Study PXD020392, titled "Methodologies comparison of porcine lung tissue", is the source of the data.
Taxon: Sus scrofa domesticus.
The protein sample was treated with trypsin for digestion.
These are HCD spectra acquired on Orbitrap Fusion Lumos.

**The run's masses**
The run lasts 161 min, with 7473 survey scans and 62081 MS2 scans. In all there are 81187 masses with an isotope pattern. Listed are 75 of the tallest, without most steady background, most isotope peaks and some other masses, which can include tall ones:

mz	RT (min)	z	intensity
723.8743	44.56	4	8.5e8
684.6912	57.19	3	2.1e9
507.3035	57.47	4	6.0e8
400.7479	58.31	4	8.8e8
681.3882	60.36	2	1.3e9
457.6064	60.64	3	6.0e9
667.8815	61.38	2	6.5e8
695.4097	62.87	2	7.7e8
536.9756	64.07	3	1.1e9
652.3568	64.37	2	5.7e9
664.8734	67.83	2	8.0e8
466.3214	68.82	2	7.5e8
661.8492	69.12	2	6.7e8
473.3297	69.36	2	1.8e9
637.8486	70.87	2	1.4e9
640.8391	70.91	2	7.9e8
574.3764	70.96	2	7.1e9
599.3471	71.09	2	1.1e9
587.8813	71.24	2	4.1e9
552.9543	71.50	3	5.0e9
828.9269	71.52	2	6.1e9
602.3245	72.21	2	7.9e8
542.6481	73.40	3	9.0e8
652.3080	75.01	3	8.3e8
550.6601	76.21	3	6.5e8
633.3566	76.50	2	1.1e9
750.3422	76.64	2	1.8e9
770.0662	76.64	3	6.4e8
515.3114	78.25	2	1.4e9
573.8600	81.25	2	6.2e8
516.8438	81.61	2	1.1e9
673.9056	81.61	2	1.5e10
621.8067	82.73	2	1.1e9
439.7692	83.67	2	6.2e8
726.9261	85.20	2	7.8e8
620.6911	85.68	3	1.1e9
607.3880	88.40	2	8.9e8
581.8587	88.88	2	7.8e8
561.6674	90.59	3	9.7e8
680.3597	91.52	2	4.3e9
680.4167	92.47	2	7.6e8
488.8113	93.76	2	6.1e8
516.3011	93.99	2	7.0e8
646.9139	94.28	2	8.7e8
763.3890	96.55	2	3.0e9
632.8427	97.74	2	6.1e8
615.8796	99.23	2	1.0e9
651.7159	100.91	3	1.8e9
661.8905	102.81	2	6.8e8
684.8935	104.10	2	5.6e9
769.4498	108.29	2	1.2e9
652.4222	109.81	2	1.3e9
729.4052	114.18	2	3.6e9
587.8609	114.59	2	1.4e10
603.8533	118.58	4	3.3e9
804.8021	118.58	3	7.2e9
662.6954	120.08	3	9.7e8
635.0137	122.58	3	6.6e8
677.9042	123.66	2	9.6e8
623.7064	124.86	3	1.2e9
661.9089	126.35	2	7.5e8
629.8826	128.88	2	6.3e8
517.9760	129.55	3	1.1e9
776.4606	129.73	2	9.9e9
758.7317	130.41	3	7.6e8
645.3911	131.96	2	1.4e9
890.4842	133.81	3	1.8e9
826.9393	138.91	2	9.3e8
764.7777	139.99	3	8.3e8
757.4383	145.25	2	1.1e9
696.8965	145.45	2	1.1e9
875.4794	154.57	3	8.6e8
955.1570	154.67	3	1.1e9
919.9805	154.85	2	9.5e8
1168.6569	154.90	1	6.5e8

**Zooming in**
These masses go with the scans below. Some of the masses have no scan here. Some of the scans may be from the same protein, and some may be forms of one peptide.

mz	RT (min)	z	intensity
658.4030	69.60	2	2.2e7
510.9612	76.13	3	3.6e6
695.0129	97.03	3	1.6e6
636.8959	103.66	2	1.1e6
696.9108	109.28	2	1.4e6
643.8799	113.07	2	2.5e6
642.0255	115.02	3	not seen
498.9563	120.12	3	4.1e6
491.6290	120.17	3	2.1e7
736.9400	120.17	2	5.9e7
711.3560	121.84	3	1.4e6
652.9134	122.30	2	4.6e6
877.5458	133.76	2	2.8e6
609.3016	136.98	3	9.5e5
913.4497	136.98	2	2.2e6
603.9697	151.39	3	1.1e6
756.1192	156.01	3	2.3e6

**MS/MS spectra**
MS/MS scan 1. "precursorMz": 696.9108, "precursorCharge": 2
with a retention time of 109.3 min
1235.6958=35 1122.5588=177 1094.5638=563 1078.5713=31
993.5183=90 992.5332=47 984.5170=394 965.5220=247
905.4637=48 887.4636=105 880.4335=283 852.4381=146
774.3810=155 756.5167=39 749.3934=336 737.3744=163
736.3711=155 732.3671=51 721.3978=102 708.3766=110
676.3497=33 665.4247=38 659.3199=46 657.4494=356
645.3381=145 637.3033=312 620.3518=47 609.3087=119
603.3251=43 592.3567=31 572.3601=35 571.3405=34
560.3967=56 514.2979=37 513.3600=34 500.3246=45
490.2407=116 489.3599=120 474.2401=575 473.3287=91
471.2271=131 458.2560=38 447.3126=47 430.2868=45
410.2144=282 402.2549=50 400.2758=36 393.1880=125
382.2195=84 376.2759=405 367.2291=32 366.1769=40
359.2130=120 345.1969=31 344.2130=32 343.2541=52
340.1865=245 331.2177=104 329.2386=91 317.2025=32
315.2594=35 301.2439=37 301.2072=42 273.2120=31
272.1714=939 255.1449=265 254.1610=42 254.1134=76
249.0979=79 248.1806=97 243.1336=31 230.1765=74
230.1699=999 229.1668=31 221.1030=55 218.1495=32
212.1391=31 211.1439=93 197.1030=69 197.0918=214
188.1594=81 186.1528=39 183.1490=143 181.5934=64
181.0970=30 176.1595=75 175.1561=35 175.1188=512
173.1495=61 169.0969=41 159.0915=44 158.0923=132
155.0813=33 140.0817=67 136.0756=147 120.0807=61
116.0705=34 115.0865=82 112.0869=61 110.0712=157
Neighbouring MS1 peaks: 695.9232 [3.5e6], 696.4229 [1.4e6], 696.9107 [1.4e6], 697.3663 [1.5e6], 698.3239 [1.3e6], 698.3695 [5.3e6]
Ions assigned: 376.28: y1 | 489.36: y2 | 560.40: y3 | 657.45: y4 | 756.52: y5 | 359.21: b1 | 474.24: b2 | 637.30: b3 | 736.37: b4 | 331.22: a1 | 609.31: a3 | 708.38: a4 | 136.08: imm Y | 230.17: whole tag
Shortlist:
1) [TMT6plex]-EDYVPALK[TMT6plex] (99%)

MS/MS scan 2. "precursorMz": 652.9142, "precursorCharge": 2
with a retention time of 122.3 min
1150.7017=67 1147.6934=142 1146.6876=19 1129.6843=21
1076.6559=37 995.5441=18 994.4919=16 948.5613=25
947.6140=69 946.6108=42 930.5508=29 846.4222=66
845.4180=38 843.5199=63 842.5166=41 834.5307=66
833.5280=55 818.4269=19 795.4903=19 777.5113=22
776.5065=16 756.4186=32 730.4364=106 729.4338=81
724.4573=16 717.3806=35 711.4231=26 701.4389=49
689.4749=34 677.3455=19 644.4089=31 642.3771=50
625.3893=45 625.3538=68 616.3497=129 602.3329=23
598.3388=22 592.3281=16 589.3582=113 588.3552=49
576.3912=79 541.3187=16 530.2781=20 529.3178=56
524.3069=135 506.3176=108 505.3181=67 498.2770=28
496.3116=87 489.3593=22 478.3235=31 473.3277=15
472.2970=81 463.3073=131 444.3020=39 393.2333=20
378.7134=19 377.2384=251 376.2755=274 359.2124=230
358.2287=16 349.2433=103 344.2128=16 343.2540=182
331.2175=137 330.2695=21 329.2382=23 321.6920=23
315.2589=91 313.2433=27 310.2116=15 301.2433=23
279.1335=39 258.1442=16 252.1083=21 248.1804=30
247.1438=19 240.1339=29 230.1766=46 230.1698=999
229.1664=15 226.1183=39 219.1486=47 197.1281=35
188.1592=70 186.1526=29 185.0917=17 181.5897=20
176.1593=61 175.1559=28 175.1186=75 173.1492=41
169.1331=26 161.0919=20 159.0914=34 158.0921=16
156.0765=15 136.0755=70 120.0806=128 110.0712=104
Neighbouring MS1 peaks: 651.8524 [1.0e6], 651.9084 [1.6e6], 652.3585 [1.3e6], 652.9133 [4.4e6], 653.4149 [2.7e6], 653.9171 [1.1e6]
Ions assigned: 376.28: y1 | 463.31: y2 | 576.39: y3 | 689.47: y4 | 776.51: y5 | 833.53: y6 | 946.61: y7 | 359.21: b1 | 472.30: b2 | 529.32: b3 | 616.35: b4 | 729.43: b5 | 842.52: b6 | 598.34: b4-H2O | 711.42: b5-H2O | 331.22: a1 | 444.30: a2 | 588.36: a4 | 701.44: a5 | 240.13: int(LGS-H2O) | 258.14: int(LGS) | 230.17: whole tag
Shortlist:
1) [TMT6plex]-ELGSLLSK[TMT6plex] (99%)

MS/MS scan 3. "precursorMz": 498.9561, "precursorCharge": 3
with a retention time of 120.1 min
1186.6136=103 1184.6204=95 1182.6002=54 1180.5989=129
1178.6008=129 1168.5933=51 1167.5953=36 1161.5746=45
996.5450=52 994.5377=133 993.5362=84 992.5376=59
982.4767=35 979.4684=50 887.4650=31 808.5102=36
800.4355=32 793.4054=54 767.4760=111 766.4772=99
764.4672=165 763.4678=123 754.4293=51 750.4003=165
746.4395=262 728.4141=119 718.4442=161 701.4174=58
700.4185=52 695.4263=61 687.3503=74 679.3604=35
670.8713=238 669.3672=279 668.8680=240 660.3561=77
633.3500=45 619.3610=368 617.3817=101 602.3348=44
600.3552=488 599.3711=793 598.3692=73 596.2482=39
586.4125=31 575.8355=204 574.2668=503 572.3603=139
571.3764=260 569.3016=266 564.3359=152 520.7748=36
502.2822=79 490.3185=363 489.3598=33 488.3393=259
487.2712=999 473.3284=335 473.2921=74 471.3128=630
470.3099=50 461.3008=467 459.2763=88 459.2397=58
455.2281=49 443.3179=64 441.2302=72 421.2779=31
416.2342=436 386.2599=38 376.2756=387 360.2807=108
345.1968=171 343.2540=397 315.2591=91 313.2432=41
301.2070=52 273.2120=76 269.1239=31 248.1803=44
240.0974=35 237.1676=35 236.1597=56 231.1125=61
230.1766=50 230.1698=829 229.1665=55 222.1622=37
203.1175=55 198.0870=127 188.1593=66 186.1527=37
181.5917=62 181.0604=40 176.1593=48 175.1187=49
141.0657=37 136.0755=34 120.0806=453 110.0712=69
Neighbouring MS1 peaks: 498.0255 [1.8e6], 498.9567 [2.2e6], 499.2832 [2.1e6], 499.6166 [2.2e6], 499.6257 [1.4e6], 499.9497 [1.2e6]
Ions assigned: none
Shortlist: no reliable match

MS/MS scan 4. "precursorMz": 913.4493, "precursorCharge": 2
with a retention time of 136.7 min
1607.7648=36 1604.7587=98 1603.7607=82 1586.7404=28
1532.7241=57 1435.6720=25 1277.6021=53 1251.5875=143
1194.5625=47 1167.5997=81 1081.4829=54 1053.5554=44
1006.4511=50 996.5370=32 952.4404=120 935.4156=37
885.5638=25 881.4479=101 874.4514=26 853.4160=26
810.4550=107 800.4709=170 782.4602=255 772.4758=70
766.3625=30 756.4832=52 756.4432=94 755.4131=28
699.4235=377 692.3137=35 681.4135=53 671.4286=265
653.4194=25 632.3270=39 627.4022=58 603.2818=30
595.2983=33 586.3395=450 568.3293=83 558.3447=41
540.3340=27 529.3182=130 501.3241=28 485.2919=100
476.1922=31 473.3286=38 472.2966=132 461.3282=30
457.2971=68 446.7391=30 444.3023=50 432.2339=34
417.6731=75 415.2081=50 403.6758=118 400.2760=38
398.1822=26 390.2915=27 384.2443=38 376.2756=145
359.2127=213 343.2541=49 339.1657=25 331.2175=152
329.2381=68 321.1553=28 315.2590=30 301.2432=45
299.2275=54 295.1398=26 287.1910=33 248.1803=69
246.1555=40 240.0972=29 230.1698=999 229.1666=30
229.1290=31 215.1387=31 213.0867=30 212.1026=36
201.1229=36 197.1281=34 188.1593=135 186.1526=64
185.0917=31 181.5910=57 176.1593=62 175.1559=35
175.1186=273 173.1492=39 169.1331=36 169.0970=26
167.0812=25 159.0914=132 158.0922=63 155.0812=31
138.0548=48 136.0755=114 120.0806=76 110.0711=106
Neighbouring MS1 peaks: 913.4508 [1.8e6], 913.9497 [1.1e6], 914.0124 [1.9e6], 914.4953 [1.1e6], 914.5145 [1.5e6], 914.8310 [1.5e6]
Ions assigned: 175.12: y1 | 246.16: y2 | 432.23: y3 | 595.30: y4 | 766.36: y6 | 952.44: y7 | 1081.48: y8 | 1194.56: y9 | 384.24: b2 | 485.29: b3 | 632.33: b4 | 874.45: b6 | 158.09: y1-NH3 | 229.13: y2-NH3 | 415.21: y3-NH3 | 692.31: y5-NH3 | 935.42: y7-NH3 | 1277.60: y10-CH4SO | 1435.67: y12-CH4SO | 568.33: b4-CH4SO | 681.41: b5-CH4SO | 810.46: b6-CH4SO | 996.54: b7-CH4SO | 1053.56: b8-CH4SO | 1167.60: b9-CH4SO | 299.23: a1 | 457.30: a3 | 881.45: precursor-CH4SO++ | 136.08: imm Y | 159.09: imm W | 230.17: whole tag
Shortlist:
1) [TMT6plex]-PGTM[Oxidation]IEWGNYWAR (98%)

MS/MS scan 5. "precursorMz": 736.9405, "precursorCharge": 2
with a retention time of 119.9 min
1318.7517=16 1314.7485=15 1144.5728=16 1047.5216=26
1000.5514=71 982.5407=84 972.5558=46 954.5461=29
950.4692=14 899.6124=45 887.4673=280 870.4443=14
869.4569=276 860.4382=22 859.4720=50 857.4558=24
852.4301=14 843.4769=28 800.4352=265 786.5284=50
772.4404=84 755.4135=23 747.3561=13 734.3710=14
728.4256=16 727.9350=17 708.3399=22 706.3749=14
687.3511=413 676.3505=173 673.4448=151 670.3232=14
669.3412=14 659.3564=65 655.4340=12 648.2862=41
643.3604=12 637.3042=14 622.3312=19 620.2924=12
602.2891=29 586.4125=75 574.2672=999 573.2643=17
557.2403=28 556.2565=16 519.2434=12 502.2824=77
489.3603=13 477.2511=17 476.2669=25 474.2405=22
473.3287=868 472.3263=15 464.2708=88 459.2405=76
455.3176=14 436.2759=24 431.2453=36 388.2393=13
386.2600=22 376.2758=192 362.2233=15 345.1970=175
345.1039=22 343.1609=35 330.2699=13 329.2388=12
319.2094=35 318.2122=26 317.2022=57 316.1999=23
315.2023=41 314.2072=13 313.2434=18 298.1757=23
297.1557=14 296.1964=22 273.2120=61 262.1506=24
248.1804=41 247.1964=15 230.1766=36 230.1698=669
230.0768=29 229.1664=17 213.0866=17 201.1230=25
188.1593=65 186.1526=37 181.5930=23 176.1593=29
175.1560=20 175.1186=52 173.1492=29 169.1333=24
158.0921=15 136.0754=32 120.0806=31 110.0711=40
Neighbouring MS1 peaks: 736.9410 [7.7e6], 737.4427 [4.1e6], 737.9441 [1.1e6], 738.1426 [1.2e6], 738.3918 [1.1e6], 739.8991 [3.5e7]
Ions assigned: 376.28: y1 | 473.33: y2 | 586.41: y3 | 673.44: y4 | 786.53: y5 | 899.61: y6 | 345.20: b1 | 459.24: b2 | 574.27: b3 | 687.35: b4 | 800.44: b5 | 887.47: b6 | 1000.55: b7 | 455.32: y2-H2O | 655.43: y4-H2O | 556.26: b3-H2O | 557.24: b3-NH3 | 669.34: b4-H2O | 670.32: b4-NH3 | 869.46: b6-H2O | 870.44: b6-NH3 | 982.54: b7-H2O | 317.20: a1 | 431.25: a2 | 659.36: a4 | 772.44: a5 | 859.47: a6 | 972.56: a7 | 727.94: precursor-H2O++ | 728.43: precursor-NH3++ | 201.12: int(IS) | 230.08: int(ND) | 296.20: int(LIS-H2O) | 298.18: int(SLP) | 314.21: int(LIS) | 343.16: int(NDL) | 230.17: whole tag
Shortlist:
1) [TMT6plex]-DNDLISLPK[TMT6plex] (99%)

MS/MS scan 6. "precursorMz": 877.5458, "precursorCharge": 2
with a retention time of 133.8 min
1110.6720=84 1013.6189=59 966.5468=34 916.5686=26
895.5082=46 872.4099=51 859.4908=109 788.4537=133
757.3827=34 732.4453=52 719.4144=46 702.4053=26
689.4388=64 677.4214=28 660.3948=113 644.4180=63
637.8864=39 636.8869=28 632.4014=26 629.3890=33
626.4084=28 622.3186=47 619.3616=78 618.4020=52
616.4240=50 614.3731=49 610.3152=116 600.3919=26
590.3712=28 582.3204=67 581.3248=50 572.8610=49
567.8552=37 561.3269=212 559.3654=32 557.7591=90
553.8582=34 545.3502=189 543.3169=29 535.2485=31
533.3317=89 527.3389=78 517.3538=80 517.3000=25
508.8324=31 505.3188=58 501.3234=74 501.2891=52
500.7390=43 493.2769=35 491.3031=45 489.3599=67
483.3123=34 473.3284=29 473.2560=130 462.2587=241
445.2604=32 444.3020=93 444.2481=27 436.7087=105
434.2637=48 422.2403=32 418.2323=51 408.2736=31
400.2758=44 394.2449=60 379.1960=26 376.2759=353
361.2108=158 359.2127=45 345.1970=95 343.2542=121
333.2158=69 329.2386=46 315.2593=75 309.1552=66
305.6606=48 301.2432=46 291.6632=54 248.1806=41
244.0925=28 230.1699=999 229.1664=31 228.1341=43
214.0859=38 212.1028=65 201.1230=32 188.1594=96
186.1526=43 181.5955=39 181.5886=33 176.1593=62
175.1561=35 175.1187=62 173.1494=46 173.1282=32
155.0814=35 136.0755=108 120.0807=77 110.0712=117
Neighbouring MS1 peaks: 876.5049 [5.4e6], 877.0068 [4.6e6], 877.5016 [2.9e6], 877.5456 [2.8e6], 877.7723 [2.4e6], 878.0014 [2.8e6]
Ions assigned: 376.28: y1 | 489.36: y2 | 618.40: y3 | 689.44: y4 | 916.57: y6 | 1013.62: y7 | 1110.67: y8 | 343.25: b1 | 444.30: b2 | 545.35: b3 | 644.42: b4 | 600.39: y3-H2O | 527.34: b3-H2O | 626.41: b4-H2O | 315.26: a1 | 517.35: a3 | 616.42: a4 | 230.17: whole tag
Shortlist:
1) [TMT6plex]-LTTVPPNIAELK[TMT6plex] (99%)

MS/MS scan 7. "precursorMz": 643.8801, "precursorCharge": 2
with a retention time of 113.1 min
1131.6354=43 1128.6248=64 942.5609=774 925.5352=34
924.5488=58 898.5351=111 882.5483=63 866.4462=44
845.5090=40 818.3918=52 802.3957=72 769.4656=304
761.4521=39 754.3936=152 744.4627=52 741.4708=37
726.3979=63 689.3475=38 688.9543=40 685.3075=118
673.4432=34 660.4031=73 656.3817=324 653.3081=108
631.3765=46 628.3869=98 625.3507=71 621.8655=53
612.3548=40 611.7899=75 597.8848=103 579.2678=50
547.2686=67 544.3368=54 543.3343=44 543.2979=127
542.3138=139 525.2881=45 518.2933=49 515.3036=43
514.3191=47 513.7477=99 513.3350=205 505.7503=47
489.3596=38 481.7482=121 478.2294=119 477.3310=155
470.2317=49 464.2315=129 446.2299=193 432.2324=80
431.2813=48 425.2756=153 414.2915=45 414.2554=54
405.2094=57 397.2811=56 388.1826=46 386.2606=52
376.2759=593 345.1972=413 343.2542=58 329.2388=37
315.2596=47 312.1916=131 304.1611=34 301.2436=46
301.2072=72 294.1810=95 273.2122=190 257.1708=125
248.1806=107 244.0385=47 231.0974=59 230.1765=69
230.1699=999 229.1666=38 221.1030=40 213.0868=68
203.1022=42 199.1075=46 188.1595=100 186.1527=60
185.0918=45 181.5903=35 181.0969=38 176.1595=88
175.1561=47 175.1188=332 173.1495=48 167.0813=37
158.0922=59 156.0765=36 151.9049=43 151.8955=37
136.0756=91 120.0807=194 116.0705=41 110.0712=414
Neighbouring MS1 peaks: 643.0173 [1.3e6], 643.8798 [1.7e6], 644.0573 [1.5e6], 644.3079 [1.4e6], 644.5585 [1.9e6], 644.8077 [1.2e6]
Ions assigned: 175.12: y1 | 304.16: y2 | 405.21: y3 | 518.29: y4 | 631.38: y5 | 744.46: y6 | 845.51: y7 | 942.56: y8 | 345.20: b1 | 543.30: b3 | 656.38: b4 | 769.47: b5 | 882.55: b6 | 158.09: y1-NH3 | 388.18: y3-NH3 | 924.55: y8-H2O | 925.54: y8-NH3 | 525.29: b3-H2O | 414.26: a2 | 515.30: a3 | 628.39: a4 | 741.47: a5 | 294.18: int(PTL-H2O) | 312.19: int(PTL) | 425.28: int(PTLL) | 230.17: whole tag
Shortlist:
1) [TMT6plex]-DPTLLITER (99%)
Further peaks fit a co-eluting peptide: [TMT6plex]-PSQM[Oxidation]EHAMETM[Oxidation]MFTFHK[TMT6plex] (4+, m/z 644.06): 376.28: y1 | 513.34: y2 | 542.31: b3 | 660.40: y3 | 689.35: b4 | 761.45: y4 | 818.39: b5

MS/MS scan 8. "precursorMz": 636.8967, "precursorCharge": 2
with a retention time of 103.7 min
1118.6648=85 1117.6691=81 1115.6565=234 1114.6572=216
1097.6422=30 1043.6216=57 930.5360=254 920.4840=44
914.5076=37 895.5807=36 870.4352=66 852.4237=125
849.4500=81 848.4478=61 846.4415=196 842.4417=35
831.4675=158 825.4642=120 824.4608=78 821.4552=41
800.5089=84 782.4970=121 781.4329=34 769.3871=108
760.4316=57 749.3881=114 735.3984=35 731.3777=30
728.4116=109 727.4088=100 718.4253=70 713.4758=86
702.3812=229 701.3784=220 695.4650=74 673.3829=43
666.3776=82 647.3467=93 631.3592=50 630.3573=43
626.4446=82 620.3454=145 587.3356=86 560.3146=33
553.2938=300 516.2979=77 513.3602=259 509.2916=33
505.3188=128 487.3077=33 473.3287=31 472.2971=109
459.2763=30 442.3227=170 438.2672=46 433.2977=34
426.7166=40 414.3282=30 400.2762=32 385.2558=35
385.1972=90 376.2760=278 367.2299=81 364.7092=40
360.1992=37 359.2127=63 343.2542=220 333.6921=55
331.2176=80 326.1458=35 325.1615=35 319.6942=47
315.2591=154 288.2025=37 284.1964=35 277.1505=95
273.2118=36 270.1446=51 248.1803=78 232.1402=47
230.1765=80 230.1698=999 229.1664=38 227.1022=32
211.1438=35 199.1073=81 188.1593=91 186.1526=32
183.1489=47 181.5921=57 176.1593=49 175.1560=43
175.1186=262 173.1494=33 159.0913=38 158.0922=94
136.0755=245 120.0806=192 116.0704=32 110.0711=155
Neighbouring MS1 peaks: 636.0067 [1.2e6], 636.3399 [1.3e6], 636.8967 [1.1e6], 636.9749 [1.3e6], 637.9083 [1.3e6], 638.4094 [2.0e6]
Ions assigned: 175.12: y1 | 232.14: y2 | 360.20: y3 | 560.31: y5 | 647.35: y6 | 760.43: y7 | 831.47: y8 | 930.54: y9 | 343.25: b1 | 442.32: b2 | 513.36: b3 | 626.44: b4 | 713.48: b5 | 800.51: b6 | 158.09: y1-NH3 | 695.47: b5-H2O | 782.50: b6-H2O | 895.58: b7-H2O | 315.26: a1 | 414.33: a2 | 284.20: int(VAI) | 230.17: whole tag
Shortlist:
1) [TMT6plex]-IVAISSIQGR (99%)

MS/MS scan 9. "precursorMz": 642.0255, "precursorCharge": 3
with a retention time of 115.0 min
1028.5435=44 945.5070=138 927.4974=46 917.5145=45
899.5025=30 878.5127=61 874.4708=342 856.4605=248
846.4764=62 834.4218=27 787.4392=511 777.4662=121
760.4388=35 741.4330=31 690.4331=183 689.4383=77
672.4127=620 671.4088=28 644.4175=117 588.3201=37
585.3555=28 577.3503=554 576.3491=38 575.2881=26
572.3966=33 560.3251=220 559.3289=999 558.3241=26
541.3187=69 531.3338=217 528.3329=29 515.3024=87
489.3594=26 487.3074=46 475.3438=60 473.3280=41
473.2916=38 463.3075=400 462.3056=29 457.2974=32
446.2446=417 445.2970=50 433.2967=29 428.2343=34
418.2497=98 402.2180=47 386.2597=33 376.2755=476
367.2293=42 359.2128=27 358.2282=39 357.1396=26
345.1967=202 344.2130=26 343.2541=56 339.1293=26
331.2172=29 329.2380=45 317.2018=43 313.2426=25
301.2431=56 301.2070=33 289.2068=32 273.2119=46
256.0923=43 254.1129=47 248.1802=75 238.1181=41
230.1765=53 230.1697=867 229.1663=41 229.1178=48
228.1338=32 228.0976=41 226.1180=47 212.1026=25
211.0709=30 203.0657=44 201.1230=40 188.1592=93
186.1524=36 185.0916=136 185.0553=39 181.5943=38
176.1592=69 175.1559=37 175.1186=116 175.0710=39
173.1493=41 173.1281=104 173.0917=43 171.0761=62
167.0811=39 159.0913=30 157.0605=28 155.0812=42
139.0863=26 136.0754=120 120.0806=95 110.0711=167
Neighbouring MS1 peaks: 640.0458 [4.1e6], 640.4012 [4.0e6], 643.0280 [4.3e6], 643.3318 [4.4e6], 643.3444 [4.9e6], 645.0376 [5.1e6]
Ions assigned: 376.28: y1 | 463.31: y2 | 577.35: y3 | 690.43: y4 | 777.47: y5 | 878.51: y6 | 345.20: b1 | 446.24: b2 | 559.33: b3 | 672.41: b4 | 787.44: b5 | 874.47: b6 | 945.51: b7 | 445.30: y2-H2O | 560.33: y3-NH3 | 760.44: y5-NH3 | 428.23: b2-H2O | 541.32: b3-H2O | 856.46: b6-H2O | 927.50: b7-H2O | 1028.54: b8-H2O | 317.20: a1 | 418.25: a2 | 531.33: a3 | 644.42: a4 | 846.48: a6 | 917.51: a7 | 155.08: int(AT-H2O) | 173.09: int(AT) | 173.13: int(SL-CO) | 175.07: int(N[Deamidated]S-CO) | 185.06: int(N[Deamidated]S-H2O) | 201.12: int(SL) | 203.07: int(N[Deamidated]S) | 228.13: int(LN) | 229.12: int(LN[Deamidated]) | 230.17: whole tag
Shortlist:
1) [TMT6plex]-DTLLN[Deamidated]SATTSLNSK[TMT6plex] (99%)

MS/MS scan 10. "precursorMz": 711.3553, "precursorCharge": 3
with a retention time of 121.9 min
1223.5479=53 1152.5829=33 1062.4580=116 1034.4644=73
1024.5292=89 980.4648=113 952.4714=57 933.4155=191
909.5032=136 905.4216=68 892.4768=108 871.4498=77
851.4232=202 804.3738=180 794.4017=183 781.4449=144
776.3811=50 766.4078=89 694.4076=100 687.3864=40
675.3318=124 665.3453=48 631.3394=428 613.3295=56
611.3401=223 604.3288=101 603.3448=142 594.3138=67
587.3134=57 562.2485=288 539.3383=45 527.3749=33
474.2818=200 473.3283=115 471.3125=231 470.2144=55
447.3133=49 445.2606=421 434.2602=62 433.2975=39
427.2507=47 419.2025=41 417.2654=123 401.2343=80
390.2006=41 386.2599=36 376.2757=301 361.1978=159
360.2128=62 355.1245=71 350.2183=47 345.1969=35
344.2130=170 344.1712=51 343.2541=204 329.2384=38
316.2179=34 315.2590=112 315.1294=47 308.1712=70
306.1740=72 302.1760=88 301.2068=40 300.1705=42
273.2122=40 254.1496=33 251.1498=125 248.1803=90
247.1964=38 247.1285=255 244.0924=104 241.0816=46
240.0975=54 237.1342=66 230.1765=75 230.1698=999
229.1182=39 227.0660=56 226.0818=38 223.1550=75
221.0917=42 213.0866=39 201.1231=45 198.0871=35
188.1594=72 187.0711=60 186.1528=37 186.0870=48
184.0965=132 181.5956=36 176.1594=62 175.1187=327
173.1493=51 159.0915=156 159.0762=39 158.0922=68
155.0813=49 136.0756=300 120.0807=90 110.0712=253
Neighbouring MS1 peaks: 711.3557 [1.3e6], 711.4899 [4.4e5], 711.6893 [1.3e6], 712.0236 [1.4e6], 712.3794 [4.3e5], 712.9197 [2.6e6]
Ions assigned: 175.12: y1 | 361.20: y2 | 474.28: y3 | 611.34: y4 | 306.17: y4++ | 781.44: y6 | 909.50: y7 | 1024.53: y8 | 1152.58: y9 | 344.21: b1 | 445.26: b2 | 631.34: b3 | 794.40: b4 | 851.42: b5 | 980.46: b6 | 1223.55: b8 | 158.09: y1-NH3 | 344.17: y2-NH3 | 594.31: y4-NH3 | 892.48: y7-NH3 | 427.25: b2-H2O | 613.33: b3-H2O | 316.22: a1 | 417.27: a2 | 603.34: a3 | 766.41: a4 | 952.47: a6 | 159.08: int(GE-CO) | 187.07: int(GE) | 221.09: int(YG) | 223.16: int(HL-CO) | 237.13: int(VH) | 244.09: int(QD) | 251.15: int(HL) | 300.17: int(LW) | 308.17: int(AVH) | 315.13: int(GEQ) | 350.22: int(VHL) | 110.07: imm H | 136.08: imm Y | 159.09: imm W | 230.17: whole tag
Shortlist:
1) [TMT6plex]-NTWYGEQDQAVHLWR (99%)

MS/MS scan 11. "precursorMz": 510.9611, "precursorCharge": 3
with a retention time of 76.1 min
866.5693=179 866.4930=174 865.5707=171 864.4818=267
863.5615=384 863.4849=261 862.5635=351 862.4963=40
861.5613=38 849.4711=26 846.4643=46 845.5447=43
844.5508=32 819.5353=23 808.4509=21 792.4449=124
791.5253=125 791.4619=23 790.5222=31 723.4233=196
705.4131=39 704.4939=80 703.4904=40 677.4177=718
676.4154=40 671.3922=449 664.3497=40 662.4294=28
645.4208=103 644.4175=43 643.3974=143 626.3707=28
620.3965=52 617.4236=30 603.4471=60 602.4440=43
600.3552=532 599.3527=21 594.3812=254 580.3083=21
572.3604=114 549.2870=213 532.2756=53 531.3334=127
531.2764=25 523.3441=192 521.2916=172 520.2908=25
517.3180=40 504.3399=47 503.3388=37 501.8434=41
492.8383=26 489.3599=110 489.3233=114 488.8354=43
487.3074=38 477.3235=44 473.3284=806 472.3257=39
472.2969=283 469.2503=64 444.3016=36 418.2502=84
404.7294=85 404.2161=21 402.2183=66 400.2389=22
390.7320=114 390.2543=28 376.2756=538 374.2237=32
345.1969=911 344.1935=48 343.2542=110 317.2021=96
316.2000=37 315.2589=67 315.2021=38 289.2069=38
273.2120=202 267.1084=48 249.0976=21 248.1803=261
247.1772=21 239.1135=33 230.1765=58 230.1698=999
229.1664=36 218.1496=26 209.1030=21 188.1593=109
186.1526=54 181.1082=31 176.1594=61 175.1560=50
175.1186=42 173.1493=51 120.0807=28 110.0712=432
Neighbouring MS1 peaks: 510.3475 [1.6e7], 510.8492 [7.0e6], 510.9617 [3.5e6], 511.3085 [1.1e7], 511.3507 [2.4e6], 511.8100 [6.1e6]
Ions assigned: 376.28: y1 | 523.34: y2 | 594.38: y3 | 723.42: y4 | 343.25: b1 | 472.30: b2 | 600.36: b3 | 671.39: b4 | 808.45: b5 | 404.73: b5++ | 469.25: b6++ | 705.41: y4-H2O | 521.29: y7-H2O++ | 315.26: a1 | 444.30: a2 | 572.36: a3 | 643.40: a4 | 110.07: imm H | 120.08: imm F | 230.17: whole tag
Shortlist:
1) [TMT6plex]-IEQAHEAFK[TMT6plex] (99%)

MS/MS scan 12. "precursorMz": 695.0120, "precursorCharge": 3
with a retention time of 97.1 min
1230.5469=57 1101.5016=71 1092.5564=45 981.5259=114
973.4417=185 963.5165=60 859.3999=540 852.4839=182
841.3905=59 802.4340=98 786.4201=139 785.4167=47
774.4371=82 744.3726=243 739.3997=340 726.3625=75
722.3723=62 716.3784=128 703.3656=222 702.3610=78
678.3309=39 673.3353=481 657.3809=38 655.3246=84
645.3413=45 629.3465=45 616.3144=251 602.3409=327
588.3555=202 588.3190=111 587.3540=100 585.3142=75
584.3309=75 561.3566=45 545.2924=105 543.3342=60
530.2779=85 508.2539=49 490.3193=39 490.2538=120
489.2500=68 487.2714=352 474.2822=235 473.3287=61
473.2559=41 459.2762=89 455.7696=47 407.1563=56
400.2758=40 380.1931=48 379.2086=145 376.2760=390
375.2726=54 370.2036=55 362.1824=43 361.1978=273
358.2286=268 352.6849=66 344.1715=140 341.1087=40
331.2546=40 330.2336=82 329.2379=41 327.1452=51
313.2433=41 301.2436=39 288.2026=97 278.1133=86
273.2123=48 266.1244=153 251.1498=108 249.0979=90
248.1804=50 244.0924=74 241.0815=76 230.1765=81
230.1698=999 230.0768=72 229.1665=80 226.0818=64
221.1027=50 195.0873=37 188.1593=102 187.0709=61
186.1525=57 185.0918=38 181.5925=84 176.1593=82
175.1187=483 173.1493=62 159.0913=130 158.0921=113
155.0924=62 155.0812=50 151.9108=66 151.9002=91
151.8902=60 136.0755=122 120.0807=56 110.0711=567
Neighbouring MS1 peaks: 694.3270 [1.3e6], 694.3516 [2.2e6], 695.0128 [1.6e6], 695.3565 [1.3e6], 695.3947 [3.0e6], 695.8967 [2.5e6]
Ions assigned: 175.12: y1 | 361.20: y2 | 474.28: y3 | 602.34: y4 | 739.40: y5 | 370.20: y5++ | 852.48: y6 | 981.53: y7 | 358.23: b1 | 487.27: b2 | 616.31: b3 | 673.34: b4 | 744.37: b5 | 859.40: b6 | 973.44: b7 | 1101.50: b8 | 1230.55: b9 | 158.09: y1-NH3 | 344.17: y2-NH3 | 584.33: y4-H2O | 585.31: y4-NH3 | 722.37: y5-NH3 | 963.52: y7-H2O | 1092.56: y8-NH3 | 655.32: b4-H2O | 726.36: b5-H2O | 841.39: b6-H2O | 330.23: a1 | 459.28: a2 | 588.32: a3 | 645.34: a4 | 716.38: a5 | 187.07: int(EG) | 230.08: int(DN) | 244.09: int(GAD) | 251.15: int(LH) | 266.12: int(HQ) | 362.18: int(ELH-H2O) | 379.21: int(LHQ) | 380.19: int(ELH) | 508.25: int(QELH) | 110.07: imm H | 159.09: imm W | 230.17: whole tag
Shortlist:
1) [TMT6plex]-QEEGADNQELHQLWR isolated at M+1 (99%)

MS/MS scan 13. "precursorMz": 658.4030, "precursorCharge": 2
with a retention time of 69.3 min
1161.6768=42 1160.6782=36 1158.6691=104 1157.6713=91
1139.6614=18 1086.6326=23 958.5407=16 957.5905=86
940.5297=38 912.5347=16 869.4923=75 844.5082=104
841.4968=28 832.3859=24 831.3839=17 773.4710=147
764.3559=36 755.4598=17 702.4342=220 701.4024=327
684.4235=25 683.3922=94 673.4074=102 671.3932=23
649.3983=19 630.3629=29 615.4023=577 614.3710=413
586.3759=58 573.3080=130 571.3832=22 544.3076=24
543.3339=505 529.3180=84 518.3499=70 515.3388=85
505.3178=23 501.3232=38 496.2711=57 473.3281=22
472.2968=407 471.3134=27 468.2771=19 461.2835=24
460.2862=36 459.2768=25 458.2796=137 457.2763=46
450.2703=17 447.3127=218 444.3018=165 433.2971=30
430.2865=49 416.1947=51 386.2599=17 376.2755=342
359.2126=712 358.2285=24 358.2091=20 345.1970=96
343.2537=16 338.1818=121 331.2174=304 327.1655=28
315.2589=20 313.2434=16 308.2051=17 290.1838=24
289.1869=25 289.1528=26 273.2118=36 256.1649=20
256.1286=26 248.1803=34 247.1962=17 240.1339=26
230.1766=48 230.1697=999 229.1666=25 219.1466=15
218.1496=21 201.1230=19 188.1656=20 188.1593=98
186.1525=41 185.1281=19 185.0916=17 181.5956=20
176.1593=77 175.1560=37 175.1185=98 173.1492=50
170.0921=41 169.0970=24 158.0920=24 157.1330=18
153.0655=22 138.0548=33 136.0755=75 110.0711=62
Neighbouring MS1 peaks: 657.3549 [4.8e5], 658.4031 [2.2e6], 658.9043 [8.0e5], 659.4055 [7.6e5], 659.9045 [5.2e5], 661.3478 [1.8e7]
Ions assigned: 376.28: y1 | 447.31: y2 | 518.35: y3 | 615.40: y4 | 308.21: y4++ | 702.43: y5 | 773.47: y6 | 844.51: y7 | 957.59: y8 | 359.21: b1 | 472.30: b2 | 543.33: b3 | 614.37: b4 | 701.40: b5 | 869.49: b7 | 940.53: b8 | 430.29: y2-NH3 | 501.32: y3-NH3 | 684.42: y5-H2O | 755.46: y6-H2O | 683.39: b5-H2O | 331.22: a1 | 444.30: a2 | 515.34: a3 | 586.38: a4 | 673.41: a5 | 841.50: a7 | 912.53: a8 | 649.40: precursor-H2O++ | 157.13: int(LA-CO) | 169.10: int(PA) | 185.09: int(SP) | 185.13: int(LA) | 240.13: int(PAA) | 256.13: int(ASP) | 256.16: int(LAA) | 327.17: int(AASP) | 230.17: whole tag
Shortlist:
1) [TMT6plex]-ELAASPAAK[TMT6plex] (99%)

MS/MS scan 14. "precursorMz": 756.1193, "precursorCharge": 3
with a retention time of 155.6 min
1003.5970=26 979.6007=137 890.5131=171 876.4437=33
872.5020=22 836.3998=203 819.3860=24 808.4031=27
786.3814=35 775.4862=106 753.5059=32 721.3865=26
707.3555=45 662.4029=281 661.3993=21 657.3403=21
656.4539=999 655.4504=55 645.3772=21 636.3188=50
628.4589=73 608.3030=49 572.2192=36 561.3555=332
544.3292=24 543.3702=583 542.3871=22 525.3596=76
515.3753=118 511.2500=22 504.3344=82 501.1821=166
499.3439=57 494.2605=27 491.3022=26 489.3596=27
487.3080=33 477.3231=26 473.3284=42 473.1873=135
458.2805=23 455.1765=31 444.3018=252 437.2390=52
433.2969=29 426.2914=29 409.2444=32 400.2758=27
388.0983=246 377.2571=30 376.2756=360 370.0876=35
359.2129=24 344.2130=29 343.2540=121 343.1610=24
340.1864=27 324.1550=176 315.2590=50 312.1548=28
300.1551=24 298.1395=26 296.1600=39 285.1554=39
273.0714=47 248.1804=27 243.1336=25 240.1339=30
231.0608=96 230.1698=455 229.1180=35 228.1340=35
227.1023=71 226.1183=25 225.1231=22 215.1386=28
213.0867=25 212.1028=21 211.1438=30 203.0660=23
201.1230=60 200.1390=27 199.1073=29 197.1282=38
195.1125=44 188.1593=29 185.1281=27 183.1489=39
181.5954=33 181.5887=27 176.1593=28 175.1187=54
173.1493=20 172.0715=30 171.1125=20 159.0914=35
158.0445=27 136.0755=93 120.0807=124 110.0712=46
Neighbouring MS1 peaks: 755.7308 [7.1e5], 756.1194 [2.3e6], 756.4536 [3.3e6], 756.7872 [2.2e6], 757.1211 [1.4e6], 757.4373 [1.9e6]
Ions assigned: 376.28: y1 | 504.33: y2 | 561.36: y3 | 662.40: y4 | 775.49: y5 | 890.51: y6 | 1003.60: y7 | 343.25: b1 | 444.30: b2 | 543.37: b3 | 656.45: b4 | 753.51: b5 | 979.60: b7 | 487.31: y2-NH3 | 544.33: y3-NH3 | 645.38: y4-NH3 | 872.50: y6-H2O | 426.29: b2-H2O | 525.36: b3-H2O | 315.26: a1 | 515.38: a3 | 628.46: a4 | 171.11: int(LG) | 172.07: int(GN) | 183.15: int(LP-CO) | 195.11: int(PP) | 197.13: int(LT-H2O) | 199.11: int(PE-CO) | 200.14: int(NL-CO) | 201.12: int(TV) | 211.14: int(LP) | 215.14: int(LT) | 225.12: int(EL-H2O) | 227.10: int(PE) | 228.13: int(NL) | 229.12: int(LD) | 243.13: int(EL) | 285.16: int(LGN) | 300.16: int(ELG) | 324.16: int(PPE) | 340.19: int(PEL) | 343.16: int(NLD) | 437.24: int(LPPE) | 494.26: int(PPELG) | 511.25: int(PELGN) | 608.30: int(PPELGN) | 230.17: whole tag
Shortlist:
1) [TMT6plex]-LTVLPPELGNLDLTGQK[TMT6plex] (99%)

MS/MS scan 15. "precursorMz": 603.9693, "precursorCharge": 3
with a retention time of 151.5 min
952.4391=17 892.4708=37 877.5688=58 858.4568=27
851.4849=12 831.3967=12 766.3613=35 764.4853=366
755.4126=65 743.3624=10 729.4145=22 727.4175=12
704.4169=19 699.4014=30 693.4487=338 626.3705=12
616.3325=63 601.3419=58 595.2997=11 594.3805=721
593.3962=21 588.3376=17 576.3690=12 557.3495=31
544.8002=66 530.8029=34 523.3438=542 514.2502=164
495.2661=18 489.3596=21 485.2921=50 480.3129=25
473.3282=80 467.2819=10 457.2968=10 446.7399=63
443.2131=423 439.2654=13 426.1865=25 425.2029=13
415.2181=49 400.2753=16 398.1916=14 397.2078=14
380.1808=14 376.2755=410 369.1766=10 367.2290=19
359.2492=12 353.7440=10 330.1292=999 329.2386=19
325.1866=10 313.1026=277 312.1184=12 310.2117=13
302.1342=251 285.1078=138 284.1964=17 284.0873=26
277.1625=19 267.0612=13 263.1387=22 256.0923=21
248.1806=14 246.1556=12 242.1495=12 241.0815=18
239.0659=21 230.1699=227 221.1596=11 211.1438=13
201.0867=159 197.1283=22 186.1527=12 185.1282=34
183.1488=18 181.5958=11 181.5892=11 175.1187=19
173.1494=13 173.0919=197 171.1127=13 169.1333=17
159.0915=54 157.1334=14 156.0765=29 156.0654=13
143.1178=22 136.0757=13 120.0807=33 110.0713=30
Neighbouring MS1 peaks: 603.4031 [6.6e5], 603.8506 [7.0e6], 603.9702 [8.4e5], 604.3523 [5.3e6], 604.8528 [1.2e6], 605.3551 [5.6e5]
Against scan 4, the neutral mass is about 16.00 Da lighter. The peaks in common include scan 4's b3, y1, y2, y4, y6 and y7. Shifted by that mass: scan 4's b4 to 616.33, b6 to 858.46.
Ions assigned: 175.12: y1 | 246.16: y2 | 595.30: y4 | 766.36: y6 | 952.44: y7 | 485.29: b3 | 616.33: b4 | 729.41: b5 | 858.46: b6 | 467.28: b3-H2O | 457.30: a3 | 588.34: a4 | 136.08: imm Y | 159.09: imm W | 230.17: whole tag
Shortlist:
1) [TMT6plex]-PGTMIEWGNYWAR (75%)

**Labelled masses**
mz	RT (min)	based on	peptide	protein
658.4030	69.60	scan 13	[TMT6plex]-ELAASPAAK[TMT6plex]	DHRS7B
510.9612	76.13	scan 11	[TMT6plex]-IEQAHEAFK[TMT6plex]	SKIC3
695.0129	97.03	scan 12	[TMT6plex]-QEEGADNQELHQLWR isolated at M+1	SKIC3
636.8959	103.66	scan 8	[TMT6plex]-IVAISSIQGR	DHRS7B
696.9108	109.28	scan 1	[TMT6plex]-EDYVPALK[TMT6plex]	SKIC3
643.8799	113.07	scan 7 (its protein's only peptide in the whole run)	[TMT6plex]-DPTLLITER	Shisa N-terminal domain-containing protein (A0A4X1SEB7) (rests on one peptide)
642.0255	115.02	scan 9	[TMT6plex]-DTLLN[Deamidated]SATTSLNSK[TMT6plex]	CCT4
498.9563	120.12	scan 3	unknown	-
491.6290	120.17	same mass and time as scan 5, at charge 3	[TMT6plex]-DNDLISLPK[TMT6plex]	RSU1
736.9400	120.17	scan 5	[TMT6plex]-DNDLISLPK[TMT6plex]	RSU1
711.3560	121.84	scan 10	[TMT6plex]-NTWYGEQDQAVHLWR	NIPSNAP2
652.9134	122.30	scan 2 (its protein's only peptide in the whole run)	[TMT6plex]-ELGSLLSK[TMT6plex]	ITGB6 (rests on one peptide)
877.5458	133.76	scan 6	[TMT6plex]-LTTVPPNIAELK[TMT6plex]	RSU1
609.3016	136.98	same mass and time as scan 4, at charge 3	[TMT6plex]-PGTM[Oxidation]IEWGNYWAR	NIPSNAP2
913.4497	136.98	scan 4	[TMT6plex]-PGTM[Oxidation]IEWGNYWAR	NIPSNAP2
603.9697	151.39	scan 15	[TMT6plex]-PGTMIEWGNYWAR (uncertain)	NIPSNAP2, if the peptide is right
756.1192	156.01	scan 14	[TMT6plex]-LTVLPPELGNLDLTGQK[TMT6plex]	RSU1

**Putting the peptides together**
- Scans 1, 11 and 12: 3 peptides of Superkiller complex protein 3 (SKIC3, A0A8D2BZH9). These scans cover residues 147-161, 662-669 and 876-884 of its 1563 residues.
- Scans 4 and 10: 2 peptides of Nipsnap homolog 2 (NIPSNAP2, A0A8D0UQL2). These scans cover residues 115-129 and 196-208 of its 344 residues. Scan 15 may belong here too.
- Scans 5, 6 and 14: 3 peptides of Ras suppressor protein 1 (RSU1, A0A8D0RSJ5). These scans cover residues 52-63, 166-174 and 192-208 of its 281 residues.
- Scans 8 and 13: 2 peptides of Dehydrogenase/reductase SDR family member 7B (DHRS7B, A0A8D0RQB6). These scans cover residues 341-349 and 435-444 of its 571 residues.